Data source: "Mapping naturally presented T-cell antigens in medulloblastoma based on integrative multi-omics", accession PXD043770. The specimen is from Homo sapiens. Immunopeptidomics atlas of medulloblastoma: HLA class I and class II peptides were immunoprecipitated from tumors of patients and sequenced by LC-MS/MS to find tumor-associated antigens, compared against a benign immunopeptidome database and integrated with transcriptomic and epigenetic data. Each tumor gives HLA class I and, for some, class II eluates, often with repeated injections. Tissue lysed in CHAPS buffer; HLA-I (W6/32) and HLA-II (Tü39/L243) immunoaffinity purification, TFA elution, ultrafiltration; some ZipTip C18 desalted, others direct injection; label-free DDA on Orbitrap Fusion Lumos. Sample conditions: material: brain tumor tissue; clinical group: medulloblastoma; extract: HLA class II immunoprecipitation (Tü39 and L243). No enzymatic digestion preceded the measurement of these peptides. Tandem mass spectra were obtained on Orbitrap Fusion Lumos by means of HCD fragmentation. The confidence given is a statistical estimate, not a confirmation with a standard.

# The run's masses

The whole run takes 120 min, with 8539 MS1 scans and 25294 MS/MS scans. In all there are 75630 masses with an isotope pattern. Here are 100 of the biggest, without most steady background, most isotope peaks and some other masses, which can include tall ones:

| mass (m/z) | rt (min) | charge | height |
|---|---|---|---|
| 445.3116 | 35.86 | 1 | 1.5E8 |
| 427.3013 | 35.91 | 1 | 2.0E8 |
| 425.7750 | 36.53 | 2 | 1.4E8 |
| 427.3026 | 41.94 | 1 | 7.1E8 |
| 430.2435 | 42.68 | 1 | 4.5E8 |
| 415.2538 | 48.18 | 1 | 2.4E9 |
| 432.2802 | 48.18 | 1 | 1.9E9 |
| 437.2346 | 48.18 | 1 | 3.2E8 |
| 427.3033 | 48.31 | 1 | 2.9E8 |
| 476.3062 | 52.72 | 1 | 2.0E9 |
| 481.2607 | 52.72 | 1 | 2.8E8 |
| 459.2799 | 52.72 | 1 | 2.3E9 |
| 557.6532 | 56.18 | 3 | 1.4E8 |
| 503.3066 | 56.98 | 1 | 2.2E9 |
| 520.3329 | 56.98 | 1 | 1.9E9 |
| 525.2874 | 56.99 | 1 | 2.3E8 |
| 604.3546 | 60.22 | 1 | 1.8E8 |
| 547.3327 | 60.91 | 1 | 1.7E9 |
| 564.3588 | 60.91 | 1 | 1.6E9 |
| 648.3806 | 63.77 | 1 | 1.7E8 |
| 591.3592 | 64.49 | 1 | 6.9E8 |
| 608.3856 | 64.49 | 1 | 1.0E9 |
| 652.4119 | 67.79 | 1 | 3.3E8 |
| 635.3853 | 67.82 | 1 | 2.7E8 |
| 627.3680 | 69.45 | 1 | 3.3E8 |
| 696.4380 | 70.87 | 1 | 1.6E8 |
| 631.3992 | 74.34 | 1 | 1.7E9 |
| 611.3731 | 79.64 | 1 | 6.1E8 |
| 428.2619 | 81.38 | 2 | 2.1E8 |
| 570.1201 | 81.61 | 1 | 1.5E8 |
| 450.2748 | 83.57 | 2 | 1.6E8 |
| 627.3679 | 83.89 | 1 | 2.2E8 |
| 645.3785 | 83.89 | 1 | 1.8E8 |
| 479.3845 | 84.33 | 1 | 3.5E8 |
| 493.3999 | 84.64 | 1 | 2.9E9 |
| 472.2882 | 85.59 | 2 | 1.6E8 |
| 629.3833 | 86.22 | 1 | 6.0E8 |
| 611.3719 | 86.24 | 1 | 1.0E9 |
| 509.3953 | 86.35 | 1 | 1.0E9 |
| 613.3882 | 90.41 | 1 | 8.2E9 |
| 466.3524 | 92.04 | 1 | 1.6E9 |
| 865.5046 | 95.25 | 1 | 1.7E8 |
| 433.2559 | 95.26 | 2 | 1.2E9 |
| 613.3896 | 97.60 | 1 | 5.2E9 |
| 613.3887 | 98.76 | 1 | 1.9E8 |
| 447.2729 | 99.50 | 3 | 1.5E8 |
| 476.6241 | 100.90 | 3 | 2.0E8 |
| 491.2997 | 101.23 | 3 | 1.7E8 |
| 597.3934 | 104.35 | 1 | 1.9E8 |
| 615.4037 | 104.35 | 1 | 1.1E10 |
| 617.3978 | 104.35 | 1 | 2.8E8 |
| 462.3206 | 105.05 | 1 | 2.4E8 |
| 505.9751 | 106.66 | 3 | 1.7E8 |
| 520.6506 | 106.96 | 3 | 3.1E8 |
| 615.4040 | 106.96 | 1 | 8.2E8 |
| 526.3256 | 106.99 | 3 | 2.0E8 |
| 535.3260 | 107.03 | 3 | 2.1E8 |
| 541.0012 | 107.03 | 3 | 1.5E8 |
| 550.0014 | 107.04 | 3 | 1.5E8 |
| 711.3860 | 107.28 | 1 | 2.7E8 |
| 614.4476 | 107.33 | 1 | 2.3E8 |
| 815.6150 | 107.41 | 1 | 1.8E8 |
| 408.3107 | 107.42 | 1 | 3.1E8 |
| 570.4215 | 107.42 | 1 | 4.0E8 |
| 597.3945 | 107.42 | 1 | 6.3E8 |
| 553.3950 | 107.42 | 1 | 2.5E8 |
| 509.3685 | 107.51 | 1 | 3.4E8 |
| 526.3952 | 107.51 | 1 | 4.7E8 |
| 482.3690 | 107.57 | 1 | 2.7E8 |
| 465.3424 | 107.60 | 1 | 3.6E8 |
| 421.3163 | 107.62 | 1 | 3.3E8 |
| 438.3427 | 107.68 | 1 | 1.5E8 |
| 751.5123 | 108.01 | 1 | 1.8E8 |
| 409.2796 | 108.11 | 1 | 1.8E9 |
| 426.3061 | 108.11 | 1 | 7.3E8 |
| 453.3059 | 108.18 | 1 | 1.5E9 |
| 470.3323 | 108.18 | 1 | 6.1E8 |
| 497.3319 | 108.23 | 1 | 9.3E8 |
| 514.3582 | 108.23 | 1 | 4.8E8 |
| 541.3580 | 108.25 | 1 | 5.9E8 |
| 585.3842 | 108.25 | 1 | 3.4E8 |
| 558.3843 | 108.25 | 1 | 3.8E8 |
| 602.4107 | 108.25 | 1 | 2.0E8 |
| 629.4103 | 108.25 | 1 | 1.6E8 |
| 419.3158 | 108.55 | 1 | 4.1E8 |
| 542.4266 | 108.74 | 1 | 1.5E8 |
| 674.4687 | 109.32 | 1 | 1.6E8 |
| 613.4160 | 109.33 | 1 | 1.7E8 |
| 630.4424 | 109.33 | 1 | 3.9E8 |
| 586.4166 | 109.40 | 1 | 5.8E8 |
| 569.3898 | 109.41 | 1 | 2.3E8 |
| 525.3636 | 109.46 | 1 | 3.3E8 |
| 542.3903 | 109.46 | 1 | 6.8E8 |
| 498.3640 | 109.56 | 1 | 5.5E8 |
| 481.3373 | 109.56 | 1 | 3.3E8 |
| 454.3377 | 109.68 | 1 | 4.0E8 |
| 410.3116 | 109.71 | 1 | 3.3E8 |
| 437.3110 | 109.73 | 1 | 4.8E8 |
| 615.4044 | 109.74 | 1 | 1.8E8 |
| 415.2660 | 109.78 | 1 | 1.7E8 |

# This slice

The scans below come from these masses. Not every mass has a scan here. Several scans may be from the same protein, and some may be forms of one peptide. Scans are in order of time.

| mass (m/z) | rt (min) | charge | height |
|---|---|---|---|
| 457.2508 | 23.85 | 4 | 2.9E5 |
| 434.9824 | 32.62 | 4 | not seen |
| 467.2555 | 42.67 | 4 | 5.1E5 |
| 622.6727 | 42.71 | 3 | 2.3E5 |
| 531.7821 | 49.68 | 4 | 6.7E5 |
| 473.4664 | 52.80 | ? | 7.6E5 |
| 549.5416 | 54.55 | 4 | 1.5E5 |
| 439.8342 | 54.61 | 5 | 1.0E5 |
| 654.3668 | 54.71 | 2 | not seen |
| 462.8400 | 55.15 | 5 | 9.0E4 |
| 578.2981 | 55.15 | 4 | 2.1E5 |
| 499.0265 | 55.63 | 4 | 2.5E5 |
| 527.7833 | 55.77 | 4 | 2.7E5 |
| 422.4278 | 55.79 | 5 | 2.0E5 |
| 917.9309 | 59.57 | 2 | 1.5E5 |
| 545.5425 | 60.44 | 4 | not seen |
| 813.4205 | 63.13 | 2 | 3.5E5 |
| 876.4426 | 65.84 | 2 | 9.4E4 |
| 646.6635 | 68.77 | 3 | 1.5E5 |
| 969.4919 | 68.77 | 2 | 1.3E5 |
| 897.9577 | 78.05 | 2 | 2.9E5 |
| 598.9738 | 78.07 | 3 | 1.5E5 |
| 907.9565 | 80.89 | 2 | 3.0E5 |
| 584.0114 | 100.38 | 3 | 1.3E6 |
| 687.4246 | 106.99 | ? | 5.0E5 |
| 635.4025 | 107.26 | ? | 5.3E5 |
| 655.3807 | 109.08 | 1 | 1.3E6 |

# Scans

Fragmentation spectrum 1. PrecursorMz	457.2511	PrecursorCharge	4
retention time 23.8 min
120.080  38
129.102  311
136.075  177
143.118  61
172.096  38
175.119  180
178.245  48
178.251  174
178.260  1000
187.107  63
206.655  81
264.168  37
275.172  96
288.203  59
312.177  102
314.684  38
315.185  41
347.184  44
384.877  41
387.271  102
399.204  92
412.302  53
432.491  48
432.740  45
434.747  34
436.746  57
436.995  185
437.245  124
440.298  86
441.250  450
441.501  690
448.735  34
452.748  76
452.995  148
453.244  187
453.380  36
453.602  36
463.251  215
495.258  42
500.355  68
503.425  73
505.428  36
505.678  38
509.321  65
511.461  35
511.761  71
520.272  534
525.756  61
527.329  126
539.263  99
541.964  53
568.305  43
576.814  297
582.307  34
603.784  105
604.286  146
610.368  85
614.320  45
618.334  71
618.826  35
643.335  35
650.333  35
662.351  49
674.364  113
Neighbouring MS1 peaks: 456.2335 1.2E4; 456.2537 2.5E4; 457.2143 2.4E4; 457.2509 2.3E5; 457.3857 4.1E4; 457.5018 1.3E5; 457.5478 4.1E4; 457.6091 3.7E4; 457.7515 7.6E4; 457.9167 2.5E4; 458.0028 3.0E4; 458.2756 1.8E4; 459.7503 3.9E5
Potential peptides:
1. LRGISM(+15.99)LNKAREEHR: 99%
Source protein: Inter-alpha-trypsin inhibitor heavy chain H3 (ITIH3, Q06033)
Peak labels:
  175.119 y1
  312.177 y2
  399.204 y6++
  463.251 y7++
  520.272 y8++
  347.184 y8+++
  576.814 y9++
  384.877 y9+++
  650.333 y10++
  440.298 b4
  527.329 b5
  264.168 b5++
  674.364 b6
  511.761 y8-NH3++
  568.305 y9-NH3++
  618.334 y10-CH4SO++
  509.321 b5-H2O
  610.368 b6-CH4SO
  412.302 a4
  441.250 prec-CH4SO++++
  452.748 prec-H2O++++
  452.995 prec-NH3++++
  441.501 prec-CH4SO++++ isotope
  453.244 prec-NH3++++ isotope

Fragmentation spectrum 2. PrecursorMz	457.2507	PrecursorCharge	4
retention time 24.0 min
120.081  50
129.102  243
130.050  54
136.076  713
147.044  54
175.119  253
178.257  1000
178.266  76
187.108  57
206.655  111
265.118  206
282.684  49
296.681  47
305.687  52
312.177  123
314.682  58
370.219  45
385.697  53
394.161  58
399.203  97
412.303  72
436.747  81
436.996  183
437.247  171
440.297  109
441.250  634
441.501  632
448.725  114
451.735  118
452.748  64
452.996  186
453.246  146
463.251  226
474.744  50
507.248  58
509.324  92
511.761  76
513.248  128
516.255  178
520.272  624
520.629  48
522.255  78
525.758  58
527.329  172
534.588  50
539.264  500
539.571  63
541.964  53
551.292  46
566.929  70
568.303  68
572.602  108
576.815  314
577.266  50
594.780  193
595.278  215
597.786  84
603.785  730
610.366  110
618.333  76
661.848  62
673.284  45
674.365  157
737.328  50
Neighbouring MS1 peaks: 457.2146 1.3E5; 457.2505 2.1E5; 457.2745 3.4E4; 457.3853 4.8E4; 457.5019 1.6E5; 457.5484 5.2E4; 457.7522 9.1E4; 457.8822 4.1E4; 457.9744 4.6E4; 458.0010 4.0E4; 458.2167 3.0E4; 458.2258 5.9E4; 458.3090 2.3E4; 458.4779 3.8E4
Same precursor as scan 1 and at about the same time. The peaks in common include scan 1's b5, b6, y1, y2, y6++, y7++, y8++ and y9++.
Potential peptides:
1. LRGISM(+15.99)LNKAREEHR: 99%
Source protein: Inter-alpha-trypsin inhibitor heavy chain H3 (ITIH3, Q06033)
Peak labels:
  175.119 y1
  312.177 y2
  399.203 y6++
  463.251 y7++
  520.272 y8++
  576.815 y9++
  440.297 b4
  527.329 b5
  674.365 b6
  551.292 b14+++
  511.761 y8-NH3++
  568.303 y9-NH3++
  509.324 b5-H2O
  610.366 b6-CH4SO
  412.303 a4
  441.250 prec-CH4SO++++
  452.748 prec-H2O++++
  452.996 prec-NH3++++
  441.501 prec-CH4SO++++ isotope
  453.246 prec-NH3++++ isotope

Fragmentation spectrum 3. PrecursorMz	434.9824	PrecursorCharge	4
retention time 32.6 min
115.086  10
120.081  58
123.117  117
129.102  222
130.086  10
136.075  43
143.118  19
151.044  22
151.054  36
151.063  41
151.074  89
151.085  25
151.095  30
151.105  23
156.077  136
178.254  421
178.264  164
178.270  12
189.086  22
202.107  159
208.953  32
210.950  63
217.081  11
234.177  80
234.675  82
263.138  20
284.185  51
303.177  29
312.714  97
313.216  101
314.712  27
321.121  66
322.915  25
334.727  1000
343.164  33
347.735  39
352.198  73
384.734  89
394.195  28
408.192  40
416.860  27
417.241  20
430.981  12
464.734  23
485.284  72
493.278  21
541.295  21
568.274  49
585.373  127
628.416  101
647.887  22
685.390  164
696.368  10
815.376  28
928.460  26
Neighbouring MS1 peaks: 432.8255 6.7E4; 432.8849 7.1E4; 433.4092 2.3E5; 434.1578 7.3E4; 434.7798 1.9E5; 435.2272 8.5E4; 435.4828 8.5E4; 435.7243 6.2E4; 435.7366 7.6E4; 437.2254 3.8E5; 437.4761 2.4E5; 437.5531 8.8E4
Potential peptides:
1. DGSHRYVILKSEPVH: 90%
Source protein: Prolow-density lipoprotein receptor-related protein 1 (LRP1, Q07954)
Peak labels:
  156.077 y1
  352.198 y3
  568.274 y5
  696.368 y6
  493.278 y12+++
  541.295 y14+++
  815.376 b7
  408.192 b7++
  928.460 b8
  464.734 b8++
  136.075 imm Y

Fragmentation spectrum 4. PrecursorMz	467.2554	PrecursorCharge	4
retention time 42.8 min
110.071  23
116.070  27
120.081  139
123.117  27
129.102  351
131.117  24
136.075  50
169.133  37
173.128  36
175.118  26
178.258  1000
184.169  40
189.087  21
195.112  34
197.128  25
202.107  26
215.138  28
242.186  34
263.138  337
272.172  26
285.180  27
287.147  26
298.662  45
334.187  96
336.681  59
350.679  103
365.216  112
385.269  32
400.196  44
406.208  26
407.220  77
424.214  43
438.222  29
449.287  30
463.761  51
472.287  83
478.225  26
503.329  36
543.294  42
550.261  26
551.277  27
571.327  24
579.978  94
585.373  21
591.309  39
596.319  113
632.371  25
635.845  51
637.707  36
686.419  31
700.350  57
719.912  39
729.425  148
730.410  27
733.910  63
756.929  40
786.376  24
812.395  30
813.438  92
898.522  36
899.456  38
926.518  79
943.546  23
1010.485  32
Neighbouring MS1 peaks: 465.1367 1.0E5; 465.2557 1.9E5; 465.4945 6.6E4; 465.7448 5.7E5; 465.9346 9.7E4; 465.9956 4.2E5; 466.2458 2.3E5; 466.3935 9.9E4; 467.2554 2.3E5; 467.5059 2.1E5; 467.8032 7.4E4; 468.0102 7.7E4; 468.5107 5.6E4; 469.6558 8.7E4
Potential peptides:
1. GSHRYVILKSEPVHPF: 99%
Source protein: Prolow-density lipoprotein receptor-related protein 1 (LRP1, Q07954)
Peak labels:
  263.138 y2
  400.196 y3
  596.319 y5
  298.662 y5++
  812.395 y7
  438.222 b4
  700.350 b6
  350.679 b6++
  813.438 b7
  407.220 b7++
  926.518 b8
  463.761 b8++
  571.327 b10++
  635.845 b11++
  733.910 b13++
  898.522 a8
  334.187 internal PVH
  110.071 imm H
  120.081 imm F
  136.075 imm Y

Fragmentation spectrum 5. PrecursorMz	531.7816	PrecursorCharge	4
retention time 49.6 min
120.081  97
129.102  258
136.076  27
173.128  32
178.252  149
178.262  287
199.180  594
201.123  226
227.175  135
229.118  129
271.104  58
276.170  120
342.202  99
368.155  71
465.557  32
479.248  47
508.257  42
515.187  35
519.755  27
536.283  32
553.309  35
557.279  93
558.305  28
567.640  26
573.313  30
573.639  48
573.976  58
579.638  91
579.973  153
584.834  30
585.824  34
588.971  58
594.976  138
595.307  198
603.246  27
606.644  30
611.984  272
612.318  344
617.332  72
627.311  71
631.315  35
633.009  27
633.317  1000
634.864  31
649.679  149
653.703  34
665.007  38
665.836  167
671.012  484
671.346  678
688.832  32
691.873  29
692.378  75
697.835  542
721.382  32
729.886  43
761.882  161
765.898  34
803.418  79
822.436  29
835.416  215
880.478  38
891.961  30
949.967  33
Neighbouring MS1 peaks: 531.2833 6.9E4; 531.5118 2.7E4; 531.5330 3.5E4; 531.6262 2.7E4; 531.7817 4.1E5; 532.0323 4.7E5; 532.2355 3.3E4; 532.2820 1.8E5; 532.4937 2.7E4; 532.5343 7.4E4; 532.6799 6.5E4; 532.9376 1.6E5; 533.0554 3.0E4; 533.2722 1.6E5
Potential peptides:
1. IIDIFKPVRKHFDM(+15.99)PHD: 99%
Source protein: Peptidyl-glycine alpha-amidating monooxygenase (PAM, P19021)
Peak labels:
  271.104 y2
  368.155 y3
  515.187 y4
  697.835 y11++
  465.557 y11+++
  761.882 y12++
  508.257 y12+++
  835.416 y13++
  557.279 y13+++
  891.961 y14++
  594.976 y14+++
  633.317 y15+++
  671.012 y16+++
  227.175 b2
  342.202 b3
  665.836 y11-CH4SO++
  688.832 y11-H2O++
  729.886 y12-CH4SO++
  803.418 y13-CH4SO++
  199.180 a2
  201.123 internal ID-CO
  229.118 internal ID
  276.170 internal FK
  120.081 imm F
  595.307 y14+++ isotope
  671.346 y16+++ isotope

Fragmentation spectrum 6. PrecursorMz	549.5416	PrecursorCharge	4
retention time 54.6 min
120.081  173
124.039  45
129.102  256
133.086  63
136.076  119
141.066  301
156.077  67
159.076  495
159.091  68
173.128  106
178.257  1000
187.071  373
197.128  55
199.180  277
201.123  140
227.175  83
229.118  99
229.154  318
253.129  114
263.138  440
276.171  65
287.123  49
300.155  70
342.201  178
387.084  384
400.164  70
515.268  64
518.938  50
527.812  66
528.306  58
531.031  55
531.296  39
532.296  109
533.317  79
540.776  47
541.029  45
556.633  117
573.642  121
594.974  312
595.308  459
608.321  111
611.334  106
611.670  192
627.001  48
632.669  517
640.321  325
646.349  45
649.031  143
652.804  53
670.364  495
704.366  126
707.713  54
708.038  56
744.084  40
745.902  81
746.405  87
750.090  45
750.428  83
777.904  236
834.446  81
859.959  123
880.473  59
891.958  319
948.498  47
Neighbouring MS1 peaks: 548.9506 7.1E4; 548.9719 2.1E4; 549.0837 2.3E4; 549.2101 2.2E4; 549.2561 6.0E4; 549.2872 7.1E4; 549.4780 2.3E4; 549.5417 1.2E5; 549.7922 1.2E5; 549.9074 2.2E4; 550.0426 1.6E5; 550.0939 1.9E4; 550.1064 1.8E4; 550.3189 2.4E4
Potential peptides:
1. GEIIDIFKPVRKHFDM(+15.99)PH: 99%
Source protein: Peptidyl-glycine alpha-amidating monooxygenase (PAM, P19021)
Peak labels:
  156.077 y1
  253.129 y2
  400.164 y3
  640.321 y10++
  704.366 y11++
  777.904 y12++
  518.938 y12+++
  834.446 y13++
  556.633 y13+++
  891.958 y14++
  594.974 y14+++
  948.498 y15++
  632.669 y15+++
  670.364 y16+++
  187.071 b2
  300.155 b3
  608.321 y10-CH4SO++
  745.902 y12-CH4SO++
  859.959 y14-CH4SO++
  159.076 a2
  342.201 internal IID
  120.081 imm F
  595.308 y14+++ isotope
  746.405 y12-CH4SO++ isotope

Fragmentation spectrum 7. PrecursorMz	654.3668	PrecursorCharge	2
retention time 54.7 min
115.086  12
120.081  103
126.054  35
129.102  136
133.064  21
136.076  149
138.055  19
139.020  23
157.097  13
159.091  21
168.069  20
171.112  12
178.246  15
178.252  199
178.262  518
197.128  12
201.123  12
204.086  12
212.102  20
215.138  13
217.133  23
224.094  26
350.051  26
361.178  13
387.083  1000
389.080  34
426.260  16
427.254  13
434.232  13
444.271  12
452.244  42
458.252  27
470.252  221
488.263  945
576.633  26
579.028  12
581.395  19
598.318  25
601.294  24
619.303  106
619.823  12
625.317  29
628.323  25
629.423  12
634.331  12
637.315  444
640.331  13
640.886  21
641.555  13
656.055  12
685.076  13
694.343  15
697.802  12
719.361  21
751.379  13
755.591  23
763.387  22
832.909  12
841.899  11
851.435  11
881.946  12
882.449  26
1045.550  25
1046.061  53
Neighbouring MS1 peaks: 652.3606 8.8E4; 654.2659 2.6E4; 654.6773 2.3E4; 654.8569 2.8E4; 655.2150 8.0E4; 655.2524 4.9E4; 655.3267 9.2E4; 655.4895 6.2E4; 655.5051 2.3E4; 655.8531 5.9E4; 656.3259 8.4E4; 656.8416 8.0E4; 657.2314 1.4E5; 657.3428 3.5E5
Potential peptides: no confident match

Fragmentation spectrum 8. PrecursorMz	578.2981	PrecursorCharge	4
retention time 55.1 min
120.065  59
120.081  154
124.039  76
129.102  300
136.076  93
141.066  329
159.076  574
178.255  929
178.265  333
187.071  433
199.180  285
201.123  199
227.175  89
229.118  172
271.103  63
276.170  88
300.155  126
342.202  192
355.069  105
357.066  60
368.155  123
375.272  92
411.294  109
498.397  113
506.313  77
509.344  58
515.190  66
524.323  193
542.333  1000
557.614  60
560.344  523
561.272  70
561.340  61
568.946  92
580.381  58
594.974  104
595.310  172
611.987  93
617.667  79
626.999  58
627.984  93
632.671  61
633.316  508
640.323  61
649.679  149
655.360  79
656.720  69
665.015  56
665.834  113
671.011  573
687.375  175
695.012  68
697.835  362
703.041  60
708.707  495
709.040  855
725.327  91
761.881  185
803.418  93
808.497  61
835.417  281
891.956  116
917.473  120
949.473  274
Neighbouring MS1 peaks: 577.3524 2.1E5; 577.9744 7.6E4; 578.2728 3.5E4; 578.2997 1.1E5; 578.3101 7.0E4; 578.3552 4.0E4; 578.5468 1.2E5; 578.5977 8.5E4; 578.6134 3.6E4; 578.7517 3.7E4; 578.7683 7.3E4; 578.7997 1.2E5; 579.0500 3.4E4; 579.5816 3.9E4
Compared with scan 6, the neutral mass is about 115.03 Da heavier. The peaks in common include scan 6's b2 and b3. Shifted by that mass, divided by the ion's charge: that scan's y1 to 271.103 (y2 here), y2 to 368.155 (y3 here), y3 to 515.190 (y4 here), y10++ to 697.835 (y11++ here), y11++ to 761.881 (y12++ here).
Potential peptides:
1. GEIIDIFKPVRKHFDM(+15.99)PHD: 99%
Source protein: Peptidyl-glycine alpha-amidating monooxygenase (PAM, P19021)
Peak labels:
  271.103 y2
  368.155 y3
  515.190 y4
  697.835 y11++
  761.881 y12++
  835.417 y13++
  891.956 y14++
  594.974 y14+++
  949.473 y15++
  633.316 y15+++
  671.011 y16+++
  708.707 y17+++
  187.071 b2
  300.155 b3
  665.834 y11-CH4SO++
  803.418 y13-CH4SO++
  917.473 y15-CH4SO++
  159.076 a2
  342.202 internal IID
  120.081 imm F
  595.310 y14+++ isotope
  709.040 y17+++ isotope

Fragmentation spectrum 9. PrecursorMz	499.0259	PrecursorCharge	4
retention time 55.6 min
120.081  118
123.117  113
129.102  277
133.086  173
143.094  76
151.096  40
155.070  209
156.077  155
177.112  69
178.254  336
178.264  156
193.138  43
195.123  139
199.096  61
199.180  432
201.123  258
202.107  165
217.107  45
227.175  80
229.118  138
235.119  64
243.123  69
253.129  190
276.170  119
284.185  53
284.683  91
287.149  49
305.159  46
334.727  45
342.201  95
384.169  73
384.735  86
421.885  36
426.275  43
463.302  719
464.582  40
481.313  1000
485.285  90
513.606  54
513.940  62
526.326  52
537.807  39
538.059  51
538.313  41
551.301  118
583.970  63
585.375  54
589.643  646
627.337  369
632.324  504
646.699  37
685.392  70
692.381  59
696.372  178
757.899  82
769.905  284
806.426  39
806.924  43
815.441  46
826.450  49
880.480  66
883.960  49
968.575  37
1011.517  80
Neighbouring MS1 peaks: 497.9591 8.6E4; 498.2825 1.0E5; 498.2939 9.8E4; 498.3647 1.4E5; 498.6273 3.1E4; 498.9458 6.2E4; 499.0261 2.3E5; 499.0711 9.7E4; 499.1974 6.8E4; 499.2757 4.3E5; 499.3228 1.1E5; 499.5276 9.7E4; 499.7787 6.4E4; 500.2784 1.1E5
Relative to scan 5, the neutral mass is about 131.02 Da lighter. Recurring here: scan 5's b2 and b3. Shifted by that mass, divided by the ion's charge: that scan's y4 to 384.169 (y3 here), y11++ to 632.324 (y10++ here), y11+++ to 421.885 (y10+++ here), y12++ to 696.372 (y11++ here), y12+++ to 464.582 (y11+++ here).
Potential peptides:
1. IIDIFKPVRKHFDMPH: 99%
Source protein: Peptidyl-glycine alpha-amidating monooxygenase (PAM, P19021)
Peak labels:
  156.077 y1
  253.129 y2
  384.169 y3
  632.324 y10++
  421.885 y10+++
  696.372 y11++
  464.582 y11+++
  769.905 y12++
  513.606 y12+++
  826.450 y13++
  551.301 y13+++
  883.960 y14++
  589.643 y14+++
  627.337 y15+++
  227.175 b2
  342.201 b3
  235.119 y2-H2O
  199.180 a2
  120.081 imm F
  513.940 y12+++ isotope

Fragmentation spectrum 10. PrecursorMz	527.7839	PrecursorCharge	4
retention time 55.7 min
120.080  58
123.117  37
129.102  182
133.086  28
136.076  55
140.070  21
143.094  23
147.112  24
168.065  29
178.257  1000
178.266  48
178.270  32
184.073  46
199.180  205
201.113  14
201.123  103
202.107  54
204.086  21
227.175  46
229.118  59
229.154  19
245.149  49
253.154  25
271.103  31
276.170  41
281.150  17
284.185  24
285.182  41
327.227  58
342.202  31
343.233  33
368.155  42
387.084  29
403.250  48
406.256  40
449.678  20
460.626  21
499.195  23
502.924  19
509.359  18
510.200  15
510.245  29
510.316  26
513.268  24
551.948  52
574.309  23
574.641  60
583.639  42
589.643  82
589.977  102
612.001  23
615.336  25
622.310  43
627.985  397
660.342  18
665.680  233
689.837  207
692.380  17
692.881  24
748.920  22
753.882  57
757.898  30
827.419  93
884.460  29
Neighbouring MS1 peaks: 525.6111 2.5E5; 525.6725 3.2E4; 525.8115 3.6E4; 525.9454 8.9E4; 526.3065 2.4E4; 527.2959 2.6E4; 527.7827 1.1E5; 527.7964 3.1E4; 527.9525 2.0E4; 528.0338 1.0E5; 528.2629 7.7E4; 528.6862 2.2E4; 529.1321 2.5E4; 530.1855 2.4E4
Compared with scan 5, the neutral mass is about 15.99 Da lighter. Recurring here: scan 5's b2, b3, y2 and y3. Shifted by that mass, divided by the ion's charge: that scan's y4 to 499.195, y11++ to 689.837, y12++ to 753.882, y12+++ to 502.924, y13++ to 827.419.
Potential peptides:
1. IIDIFKPVRKHFDMPHD: 99%
Source protein: Peptidyl-glycine alpha-amidating monooxygenase (PAM, P19021)
Peak labels:
  271.103 y2
  368.155 y3
  499.195 y4
  449.678 y7++
  689.837 y11++
  753.882 y12++
  502.924 y12+++
  827.419 y13++
  551.948 y13+++
  589.643 y14+++
  627.985 y15+++
  665.680 y16+++
  227.175 b2
  342.202 b3
  199.180 a2
  120.080 imm F
  589.977 y14+++ isotope

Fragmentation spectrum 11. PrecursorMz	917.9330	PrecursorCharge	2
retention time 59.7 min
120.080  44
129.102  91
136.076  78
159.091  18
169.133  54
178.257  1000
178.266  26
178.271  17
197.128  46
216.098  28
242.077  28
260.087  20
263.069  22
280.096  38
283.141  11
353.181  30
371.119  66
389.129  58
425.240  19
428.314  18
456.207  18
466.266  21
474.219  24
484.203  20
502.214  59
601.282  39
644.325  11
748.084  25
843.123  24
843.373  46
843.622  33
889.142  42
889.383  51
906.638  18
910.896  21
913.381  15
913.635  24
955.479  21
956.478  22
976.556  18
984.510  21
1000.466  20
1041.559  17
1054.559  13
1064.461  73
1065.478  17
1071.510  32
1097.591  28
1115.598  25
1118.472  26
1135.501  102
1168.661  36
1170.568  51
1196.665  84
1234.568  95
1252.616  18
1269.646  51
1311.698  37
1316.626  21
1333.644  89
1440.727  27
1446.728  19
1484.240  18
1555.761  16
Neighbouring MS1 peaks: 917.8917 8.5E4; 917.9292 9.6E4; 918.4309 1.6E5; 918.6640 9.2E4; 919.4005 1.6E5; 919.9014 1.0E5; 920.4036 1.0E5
Potential peptides:
1. DGSEIVVAGRLVDEDM(+15.99)N: 99%
Source protein: Inter-alpha-trypsin inhibitor heavy chain H3 (ITIH3, Q06033)
Peak labels:
  280.096 y2
  1064.461 y9
  1135.501 y10
  1234.568 y11
  1333.644 y12
  1446.728 y13
  260.087 b3
  389.129 b4
  502.214 b5
  601.282 b6
  984.510 b10
  1097.591 b11
  1196.665 b12
  1311.698 b13
  1440.727 b14
  1555.761 b15
  216.098 y2-CH4SO
  263.069 y2-NH3
  1000.466 y9-CH4SO
  1071.510 y10-CH4SO
  1118.472 y10-NH3
  1170.568 y11-CH4SO
  1269.646 y12-CH4SO
  1316.626 y12-NH3
  242.077 b3-H2O
  371.119 b4-H2O
  484.203 b5-H2O
  474.219 a5
  1168.661 a12

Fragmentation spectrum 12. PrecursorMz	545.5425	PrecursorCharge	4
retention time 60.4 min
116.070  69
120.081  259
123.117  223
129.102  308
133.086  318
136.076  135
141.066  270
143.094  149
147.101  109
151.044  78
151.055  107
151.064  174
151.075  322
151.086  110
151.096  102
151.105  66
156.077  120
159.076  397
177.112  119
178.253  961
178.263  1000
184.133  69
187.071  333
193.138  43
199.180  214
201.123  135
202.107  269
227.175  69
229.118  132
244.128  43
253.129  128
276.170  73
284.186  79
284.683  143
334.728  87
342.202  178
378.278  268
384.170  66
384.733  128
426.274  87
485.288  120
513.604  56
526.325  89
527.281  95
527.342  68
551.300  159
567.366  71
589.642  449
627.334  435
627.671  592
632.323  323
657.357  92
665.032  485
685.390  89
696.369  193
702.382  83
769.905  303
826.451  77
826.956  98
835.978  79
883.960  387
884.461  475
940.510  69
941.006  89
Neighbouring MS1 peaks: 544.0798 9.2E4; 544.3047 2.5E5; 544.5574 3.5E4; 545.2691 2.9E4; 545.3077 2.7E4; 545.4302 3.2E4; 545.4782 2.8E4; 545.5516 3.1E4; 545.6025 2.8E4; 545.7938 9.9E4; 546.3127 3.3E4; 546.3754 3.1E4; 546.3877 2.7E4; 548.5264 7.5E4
Compared with scan 6, this peptide measures about 16.00 Da lighter. The peaks in common include scan 6's b2, y1 and y2. Shifted by that mass, divided by the ion's charge: scan 6's y3 to 384.170, y10++ to 632.323, y11++ to 696.369, y12++ to 769.905, y12+++ to 513.604.
Potential peptides:
1. GEIIDIFKPVRKHFDMPH: 99%
Source protein: Peptidyl-glycine alpha-amidating monooxygenase (PAM, P19021)
Peak labels:
  156.077 y1
  253.129 y2
  384.170 y3
  632.323 y10++
  696.369 y11++
  769.905 y12++
  513.604 y12+++
  826.451 y13++
  551.300 y13+++
  883.960 y14++
  589.642 y14+++
  940.510 y15++
  627.334 y15+++
  665.032 y16+++
  187.071 b2
  159.076 a2
  342.202 internal IID
  120.081 imm F
  627.671 y15+++ isotope
  826.956 y13++ isotope
  884.461 y14++ isotope
  941.006 y15++ isotope

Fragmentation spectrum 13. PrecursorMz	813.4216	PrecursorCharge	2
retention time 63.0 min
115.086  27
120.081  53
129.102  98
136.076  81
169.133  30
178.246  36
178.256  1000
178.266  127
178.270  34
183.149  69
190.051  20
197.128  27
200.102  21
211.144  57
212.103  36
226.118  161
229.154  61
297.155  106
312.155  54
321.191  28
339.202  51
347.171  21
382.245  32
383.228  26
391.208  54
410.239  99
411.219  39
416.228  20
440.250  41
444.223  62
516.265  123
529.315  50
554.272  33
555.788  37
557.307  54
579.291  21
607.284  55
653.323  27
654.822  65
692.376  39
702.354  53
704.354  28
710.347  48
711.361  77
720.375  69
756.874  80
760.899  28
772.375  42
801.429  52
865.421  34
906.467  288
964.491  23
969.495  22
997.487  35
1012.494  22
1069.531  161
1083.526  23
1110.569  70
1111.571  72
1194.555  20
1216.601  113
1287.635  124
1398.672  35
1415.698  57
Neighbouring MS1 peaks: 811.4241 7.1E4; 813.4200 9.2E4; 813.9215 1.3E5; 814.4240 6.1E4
Potential peptides:
1. LPQAFYPVGHPVDVS: 99%
Source protein: Peptidyl-glycine alpha-amidating monooxygenase (PAM, P19021)
Peak labels:
  516.265 y5
  653.323 y6
  710.347 y7
  906.467 y9
  1069.531 y10
  1216.601 y11
  1287.635 y12
  1415.698 y13
  756.874 y14++
  211.144 b2
  339.202 b3
  410.239 b4
  557.307 b5
  720.375 b6
  1110.569 b10
  555.788 b10++
  711.361 b13++
  760.899 b14++
  1398.672 y13-NH3
  321.191 b3-H2O
  702.354 b6-H2O
  183.149 a2
  382.245 a4
  529.315 a5
  692.376 a6
  169.133 internal PV-CO
  197.128 internal PV
  200.102 internal QA
  226.118 internal PQ
  297.155 internal PQA
  312.155 internal PVD
  347.171 internal QAF
  391.208 internal PVGH
  444.223 internal PQAF
  607.284 internal PQAFY
  120.081 imm F
  136.076 imm Y
  1111.571 b10 isotope

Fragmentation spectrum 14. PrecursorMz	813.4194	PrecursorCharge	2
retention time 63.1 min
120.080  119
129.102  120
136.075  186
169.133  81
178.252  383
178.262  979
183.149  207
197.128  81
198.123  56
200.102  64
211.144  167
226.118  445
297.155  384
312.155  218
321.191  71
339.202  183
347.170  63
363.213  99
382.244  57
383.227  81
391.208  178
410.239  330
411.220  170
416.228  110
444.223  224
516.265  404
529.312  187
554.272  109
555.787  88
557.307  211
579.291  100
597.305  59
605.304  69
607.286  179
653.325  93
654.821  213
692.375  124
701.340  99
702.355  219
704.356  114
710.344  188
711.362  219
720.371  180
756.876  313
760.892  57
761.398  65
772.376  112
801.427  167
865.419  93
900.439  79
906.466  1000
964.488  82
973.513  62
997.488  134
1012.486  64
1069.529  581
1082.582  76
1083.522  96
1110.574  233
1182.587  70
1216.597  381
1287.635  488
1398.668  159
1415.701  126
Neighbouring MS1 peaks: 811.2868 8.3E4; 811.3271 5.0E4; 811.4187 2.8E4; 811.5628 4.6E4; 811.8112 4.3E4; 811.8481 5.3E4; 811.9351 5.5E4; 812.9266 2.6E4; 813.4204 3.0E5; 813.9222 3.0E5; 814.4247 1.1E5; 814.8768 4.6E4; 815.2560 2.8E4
Same precursor as scan 13 and at about the same time. The peaks in common include that scan's y6, y7, y9, y10, y11, y12, y13 and y14++.
Potential peptides:
1. LPQAFYPVGHPVDVS: 99%
Source protein: Peptidyl-glycine alpha-amidating monooxygenase (PAM, P19021)
Peak labels:
  516.265 y5
  653.325 y6
  710.344 y7
  906.466 y9
  1069.529 y10
  1216.597 y11
  1287.635 y12
  1415.701 y13
  756.876 y14++
  211.144 b2
  339.202 b3
  410.239 b4
  557.307 b5
  720.371 b6
  973.513 b9
  1110.574 b10
  555.787 b10++
  711.362 b13++
  760.892 b14++
  1398.668 y13-NH3
  321.191 b3-H2O
  702.355 b6-H2O
  183.149 a2
  382.244 a4
  529.312 a5
  692.375 a6
  1082.582 a10
  169.133 internal PV-CO
  197.128 internal PV
  198.123 internal PQ-CO
  200.102 internal QA
  226.118 internal PQ
  297.155 internal PQA
  312.155 internal PVD
  347.170 internal QAF
  391.208 internal PVGH
  411.220 internal PVDV
  444.223 internal PQAF
  607.286 internal PQAFY
  120.080 imm F
  136.075 imm Y
  761.398 b14++ isotope

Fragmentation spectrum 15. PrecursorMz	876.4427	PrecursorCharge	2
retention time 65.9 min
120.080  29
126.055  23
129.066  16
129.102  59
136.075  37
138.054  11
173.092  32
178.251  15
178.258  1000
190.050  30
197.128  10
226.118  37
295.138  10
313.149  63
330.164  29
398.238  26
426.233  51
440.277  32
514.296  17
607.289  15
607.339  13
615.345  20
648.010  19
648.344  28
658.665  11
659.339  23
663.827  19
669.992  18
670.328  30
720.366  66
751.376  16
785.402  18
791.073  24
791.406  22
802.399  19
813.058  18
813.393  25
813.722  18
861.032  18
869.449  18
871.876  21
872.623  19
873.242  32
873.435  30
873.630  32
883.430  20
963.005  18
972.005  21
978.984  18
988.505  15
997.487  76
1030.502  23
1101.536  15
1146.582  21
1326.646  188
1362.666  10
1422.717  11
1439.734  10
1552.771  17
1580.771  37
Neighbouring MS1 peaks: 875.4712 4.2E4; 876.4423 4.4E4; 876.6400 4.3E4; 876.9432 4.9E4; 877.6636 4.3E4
Potential peptides:
1. SPQLPQAFYPVGHPVD: 90%
Source protein: Peptidyl-glycine alpha-amidating monooxygenase (PAM, P19021)
Peak labels:
  330.164 y3
  720.366 y7
  883.430 y8
  1030.502 y9
  1101.536 y10
  1326.646 y12
  663.827 y12++
  1439.734 y13
  313.149 b3
  426.233 b4
  869.449 b8
  1422.717 b13
  295.138 b3-H2O
  751.376 b14-H2O++
  398.238 a4
  607.289 internal PQAFY
  120.080 imm F
  136.075 imm Y

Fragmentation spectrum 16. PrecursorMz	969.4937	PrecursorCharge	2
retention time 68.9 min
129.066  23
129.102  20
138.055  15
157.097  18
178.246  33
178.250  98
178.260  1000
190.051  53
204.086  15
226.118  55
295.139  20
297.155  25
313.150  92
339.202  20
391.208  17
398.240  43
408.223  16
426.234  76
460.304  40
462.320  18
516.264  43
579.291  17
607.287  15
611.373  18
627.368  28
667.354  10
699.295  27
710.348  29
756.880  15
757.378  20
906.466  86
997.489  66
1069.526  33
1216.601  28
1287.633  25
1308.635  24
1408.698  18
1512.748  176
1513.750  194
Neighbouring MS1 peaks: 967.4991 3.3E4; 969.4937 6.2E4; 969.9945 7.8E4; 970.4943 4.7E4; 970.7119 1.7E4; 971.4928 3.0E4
Relative to scan 15, this peptide measures about 186.10 Da heavier. Shared peaks include that scan's b3 and b4. Moved by the same mass: scan 15's y3 to 516.264 (y5 here), y7 to 906.466 (y9 here), y8 to 1069.526 (y10 here), y9 to 1216.601 (y11 here), y10 to 1287.633 (y12 here).
Potential peptides:
1. SPQLPQAFYPVGHPVDVS: 90%
Source protein: Peptidyl-glycine alpha-amidating monooxygenase (PAM, P19021)
Peak labels:
  516.264 y5
  710.348 y7
  906.466 y9
  1069.526 y10
  1216.601 y11
  1287.633 y12
  1512.748 y14
  756.880 y14++
  313.150 b3
  426.234 b4
  295.139 b3-H2O
  408.223 b4-H2O
  157.097 a2
  398.240 a4
  297.155 internal PQA
  339.202 internal PQL
  391.208 internal PVGH
  607.287 internal PQAFY
  757.378 y14++ isotope
  1513.750 y14 isotope

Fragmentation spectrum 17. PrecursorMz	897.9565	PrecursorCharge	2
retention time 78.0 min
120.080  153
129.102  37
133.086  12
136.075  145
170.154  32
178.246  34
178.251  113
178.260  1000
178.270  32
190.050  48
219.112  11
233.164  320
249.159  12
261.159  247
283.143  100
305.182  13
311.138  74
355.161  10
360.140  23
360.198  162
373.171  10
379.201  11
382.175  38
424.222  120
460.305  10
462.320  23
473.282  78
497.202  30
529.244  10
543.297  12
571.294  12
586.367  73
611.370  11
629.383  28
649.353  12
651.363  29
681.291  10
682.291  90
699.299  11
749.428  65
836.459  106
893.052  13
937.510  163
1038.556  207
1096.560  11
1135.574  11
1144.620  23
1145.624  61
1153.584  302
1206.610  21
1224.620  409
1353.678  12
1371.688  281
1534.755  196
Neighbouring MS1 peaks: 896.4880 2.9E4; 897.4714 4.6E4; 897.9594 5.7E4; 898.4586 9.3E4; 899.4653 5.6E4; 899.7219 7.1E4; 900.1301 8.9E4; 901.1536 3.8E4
Potential peptides:
1. FIYFADTTSYLIGRQ: 99%
Source protein: Prolow-density lipoprotein receptor-related protein 1 (LRP1, Q07954)
Peak labels:
  360.198 y3
  473.282 y4
  586.367 y5
  749.428 y6
  836.459 y7
  937.510 y8
  1038.556 y9
  1153.584 y10
  1224.620 y11
  1371.688 y12
  1534.755 y13
  261.159 b2
  424.222 b3
  571.294 b4
  1135.574 y10-H2O
  1206.610 y11-H2O
  1353.678 y12-H2O
  233.164 a2
  543.297 a4
  219.112 internal FA
  283.143 internal YF-CO
  311.138 internal YF
  382.175 internal YFA
  497.202 internal YFAD
  120.080 imm F
  136.075 imm Y

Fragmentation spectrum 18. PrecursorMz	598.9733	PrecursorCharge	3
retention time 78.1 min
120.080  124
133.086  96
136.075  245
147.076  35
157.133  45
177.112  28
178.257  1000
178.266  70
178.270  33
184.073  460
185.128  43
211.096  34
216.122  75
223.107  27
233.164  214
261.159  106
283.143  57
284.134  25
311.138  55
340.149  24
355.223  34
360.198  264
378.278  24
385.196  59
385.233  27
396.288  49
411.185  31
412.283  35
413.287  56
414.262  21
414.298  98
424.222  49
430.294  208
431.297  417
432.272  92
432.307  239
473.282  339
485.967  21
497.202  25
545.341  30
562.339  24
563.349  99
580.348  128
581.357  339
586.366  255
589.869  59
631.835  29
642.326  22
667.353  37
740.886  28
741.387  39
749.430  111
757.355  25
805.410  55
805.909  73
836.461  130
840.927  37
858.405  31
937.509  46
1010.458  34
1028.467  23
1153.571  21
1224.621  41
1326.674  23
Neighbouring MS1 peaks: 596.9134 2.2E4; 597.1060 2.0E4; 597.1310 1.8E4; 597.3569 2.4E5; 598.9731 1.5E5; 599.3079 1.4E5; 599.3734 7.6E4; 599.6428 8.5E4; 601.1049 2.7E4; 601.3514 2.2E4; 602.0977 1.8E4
The same neutral mass as scan 17, at another charge and at about the same time. The peaks in common include that scan's b3, y3, y4, y5, y6, y7, y8 and y11.
Potential peptides:
1. FIYFADTTSYLIGRQ: 99%
Source protein: Prolow-density lipoprotein receptor-related protein 1 (LRP1, Q07954)
Peak labels:
  147.076 y1
  360.198 y3
  473.282 y4
  586.366 y5
  749.430 y6
  836.461 y7
  937.509 y8
  1224.621 y11
  261.159 b2
  424.222 b3
  642.326 b5
  757.355 b6
  858.405 b7
  1028.467 b9-H2O
  233.164 a2
  497.202 internal YFAD
  120.080 imm F
  136.075 imm Y

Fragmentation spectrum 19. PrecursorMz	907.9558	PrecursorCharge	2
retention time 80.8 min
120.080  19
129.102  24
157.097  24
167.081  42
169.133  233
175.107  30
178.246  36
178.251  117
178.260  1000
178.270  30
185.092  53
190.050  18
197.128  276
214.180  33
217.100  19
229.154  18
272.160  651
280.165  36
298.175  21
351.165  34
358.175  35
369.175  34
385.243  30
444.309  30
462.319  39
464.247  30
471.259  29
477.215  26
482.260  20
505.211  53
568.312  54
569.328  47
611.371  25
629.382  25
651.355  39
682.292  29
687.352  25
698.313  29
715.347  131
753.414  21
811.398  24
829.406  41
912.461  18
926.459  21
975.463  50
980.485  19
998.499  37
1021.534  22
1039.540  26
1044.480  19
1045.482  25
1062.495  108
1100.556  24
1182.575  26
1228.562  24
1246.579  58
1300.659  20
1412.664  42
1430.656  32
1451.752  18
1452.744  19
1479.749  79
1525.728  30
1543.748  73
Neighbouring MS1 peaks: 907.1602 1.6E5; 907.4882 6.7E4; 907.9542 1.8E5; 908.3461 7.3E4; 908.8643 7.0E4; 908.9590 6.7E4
Potential peptides:
1. M(+15.99)PPYPLPYSPSPSLPVG: 99%
Source protein: Vacuolar protein sorting-associated protein 37C (VPS37C, A5D8V6)
Peak labels:
  175.107 y2
  272.160 y3
  385.243 y4
  569.328 y6
  753.414 y8
  1100.556 y11
  505.211 b4
  715.347 b6
  975.463 b8
  1062.495 b9
  1246.579 b11
  1430.656 b13
  1543.748 b14
  157.097 y2-H2O
  998.499 b9-CH4SO
  1044.480 b9-H2O
  1182.575 b11-CH4SO
  1228.562 b11-H2O
  1412.664 b13-H2O
  1479.749 b14-CH4SO
  1525.728 b14-H2O
  217.100 a2
  477.215 a4
  687.352 a6
  280.165 internal PSL-H2O
  298.175 internal PSL
  358.175 internal PPY
  369.175 internal SPSP
  471.259 internal PYPL
  482.260 internal PSPSL
  568.312 internal PPYPL
  1045.482 b9-H2O isotope

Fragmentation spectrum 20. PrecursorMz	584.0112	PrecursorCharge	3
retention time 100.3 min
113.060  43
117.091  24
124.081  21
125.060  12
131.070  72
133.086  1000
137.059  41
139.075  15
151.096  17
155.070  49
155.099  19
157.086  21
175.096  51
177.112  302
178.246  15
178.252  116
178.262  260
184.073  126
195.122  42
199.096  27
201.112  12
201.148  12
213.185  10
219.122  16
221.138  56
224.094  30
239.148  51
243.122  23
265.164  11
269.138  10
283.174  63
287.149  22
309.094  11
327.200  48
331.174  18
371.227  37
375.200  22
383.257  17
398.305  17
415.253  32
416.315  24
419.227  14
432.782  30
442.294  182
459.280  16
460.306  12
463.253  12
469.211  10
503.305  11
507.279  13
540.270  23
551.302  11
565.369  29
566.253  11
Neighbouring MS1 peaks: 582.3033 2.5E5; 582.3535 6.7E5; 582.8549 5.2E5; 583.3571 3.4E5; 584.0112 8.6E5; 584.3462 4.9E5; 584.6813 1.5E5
Potential peptides: unidentified

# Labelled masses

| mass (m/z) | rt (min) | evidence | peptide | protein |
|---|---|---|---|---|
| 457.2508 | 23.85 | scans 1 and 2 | LRGISM(+15.99)LNKAREEHR | ITIH3 |
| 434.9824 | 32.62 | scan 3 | DGSHRYVILKSEPVH | LRP1 |
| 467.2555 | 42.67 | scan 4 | GSHRYVILKSEPVHPF | LRP1 |
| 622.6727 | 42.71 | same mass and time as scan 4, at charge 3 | GSHRYVILKSEPVHPF | LRP1 |
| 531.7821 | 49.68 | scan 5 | IIDIFKPVRKHFDM(+15.99)PHD | PAM |
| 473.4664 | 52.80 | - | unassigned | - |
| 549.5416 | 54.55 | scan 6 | GEIIDIFKPVRKHFDM(+15.99)PH | PAM |
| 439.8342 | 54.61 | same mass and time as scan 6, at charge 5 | GEIIDIFKPVRKHFDM(+15.99)PH | PAM |
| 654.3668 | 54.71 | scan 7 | unassigned | - |
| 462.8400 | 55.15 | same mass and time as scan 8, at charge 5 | GEIIDIFKPVRKHFDM(+15.99)PHD | PAM |
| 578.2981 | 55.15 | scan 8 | GEIIDIFKPVRKHFDM(+15.99)PHD | PAM |
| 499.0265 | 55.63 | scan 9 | IIDIFKPVRKHFDMPH | PAM |
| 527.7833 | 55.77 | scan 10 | IIDIFKPVRKHFDMPHD | PAM |
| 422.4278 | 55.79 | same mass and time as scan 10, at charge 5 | IIDIFKPVRKHFDMPHD | PAM |
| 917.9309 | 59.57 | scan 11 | DGSEIVVAGRLVDEDM(+15.99)N | ITIH3 |
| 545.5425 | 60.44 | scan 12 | GEIIDIFKPVRKHFDMPH | PAM |
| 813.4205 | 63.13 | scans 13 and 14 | LPQAFYPVGHPVDVS | PAM |
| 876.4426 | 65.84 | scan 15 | SPQLPQAFYPVGHPVD | PAM |
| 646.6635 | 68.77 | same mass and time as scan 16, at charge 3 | SPQLPQAFYPVGHPVDVS | PAM |
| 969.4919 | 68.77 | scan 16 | SPQLPQAFYPVGHPVDVS | PAM |
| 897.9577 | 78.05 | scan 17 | FIYFADTTSYLIGRQ | LRP1 |
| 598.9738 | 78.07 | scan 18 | FIYFADTTSYLIGRQ | LRP1 |
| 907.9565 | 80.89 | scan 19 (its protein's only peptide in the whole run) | M(+15.99)PPYPLPYSPSPSLPVG | VPS37C (rests on one peptide) |
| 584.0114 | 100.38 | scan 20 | unassigned | - |
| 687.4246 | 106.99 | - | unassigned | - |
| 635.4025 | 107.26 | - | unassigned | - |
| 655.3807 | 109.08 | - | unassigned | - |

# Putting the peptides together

- Scans 1, 2 and 11: 2 peptides of Inter-alpha-trypsin inhibitor heavy chain H3 (ITIH3, Q06033). These scans cover residues 367-381 and 497-513 of its 890 residues.
- Scans 3, 4, 17 and 18: 3 peptides of Prolow-density lipoprotein receptor-related protein 1 (LRP1, Q07954). These scans cover residues 572-586 and 2407-2423 of its 4544 residues.
- Scans 5, 6, 8, 9, 10, 12, 13, 14, 15 and 16: 7 peptides of Peptidyl-glycine alpha-amidating monooxygenase (PAM, P19021). These scans cover residues 262-279 and 766-784 of its 973 residues.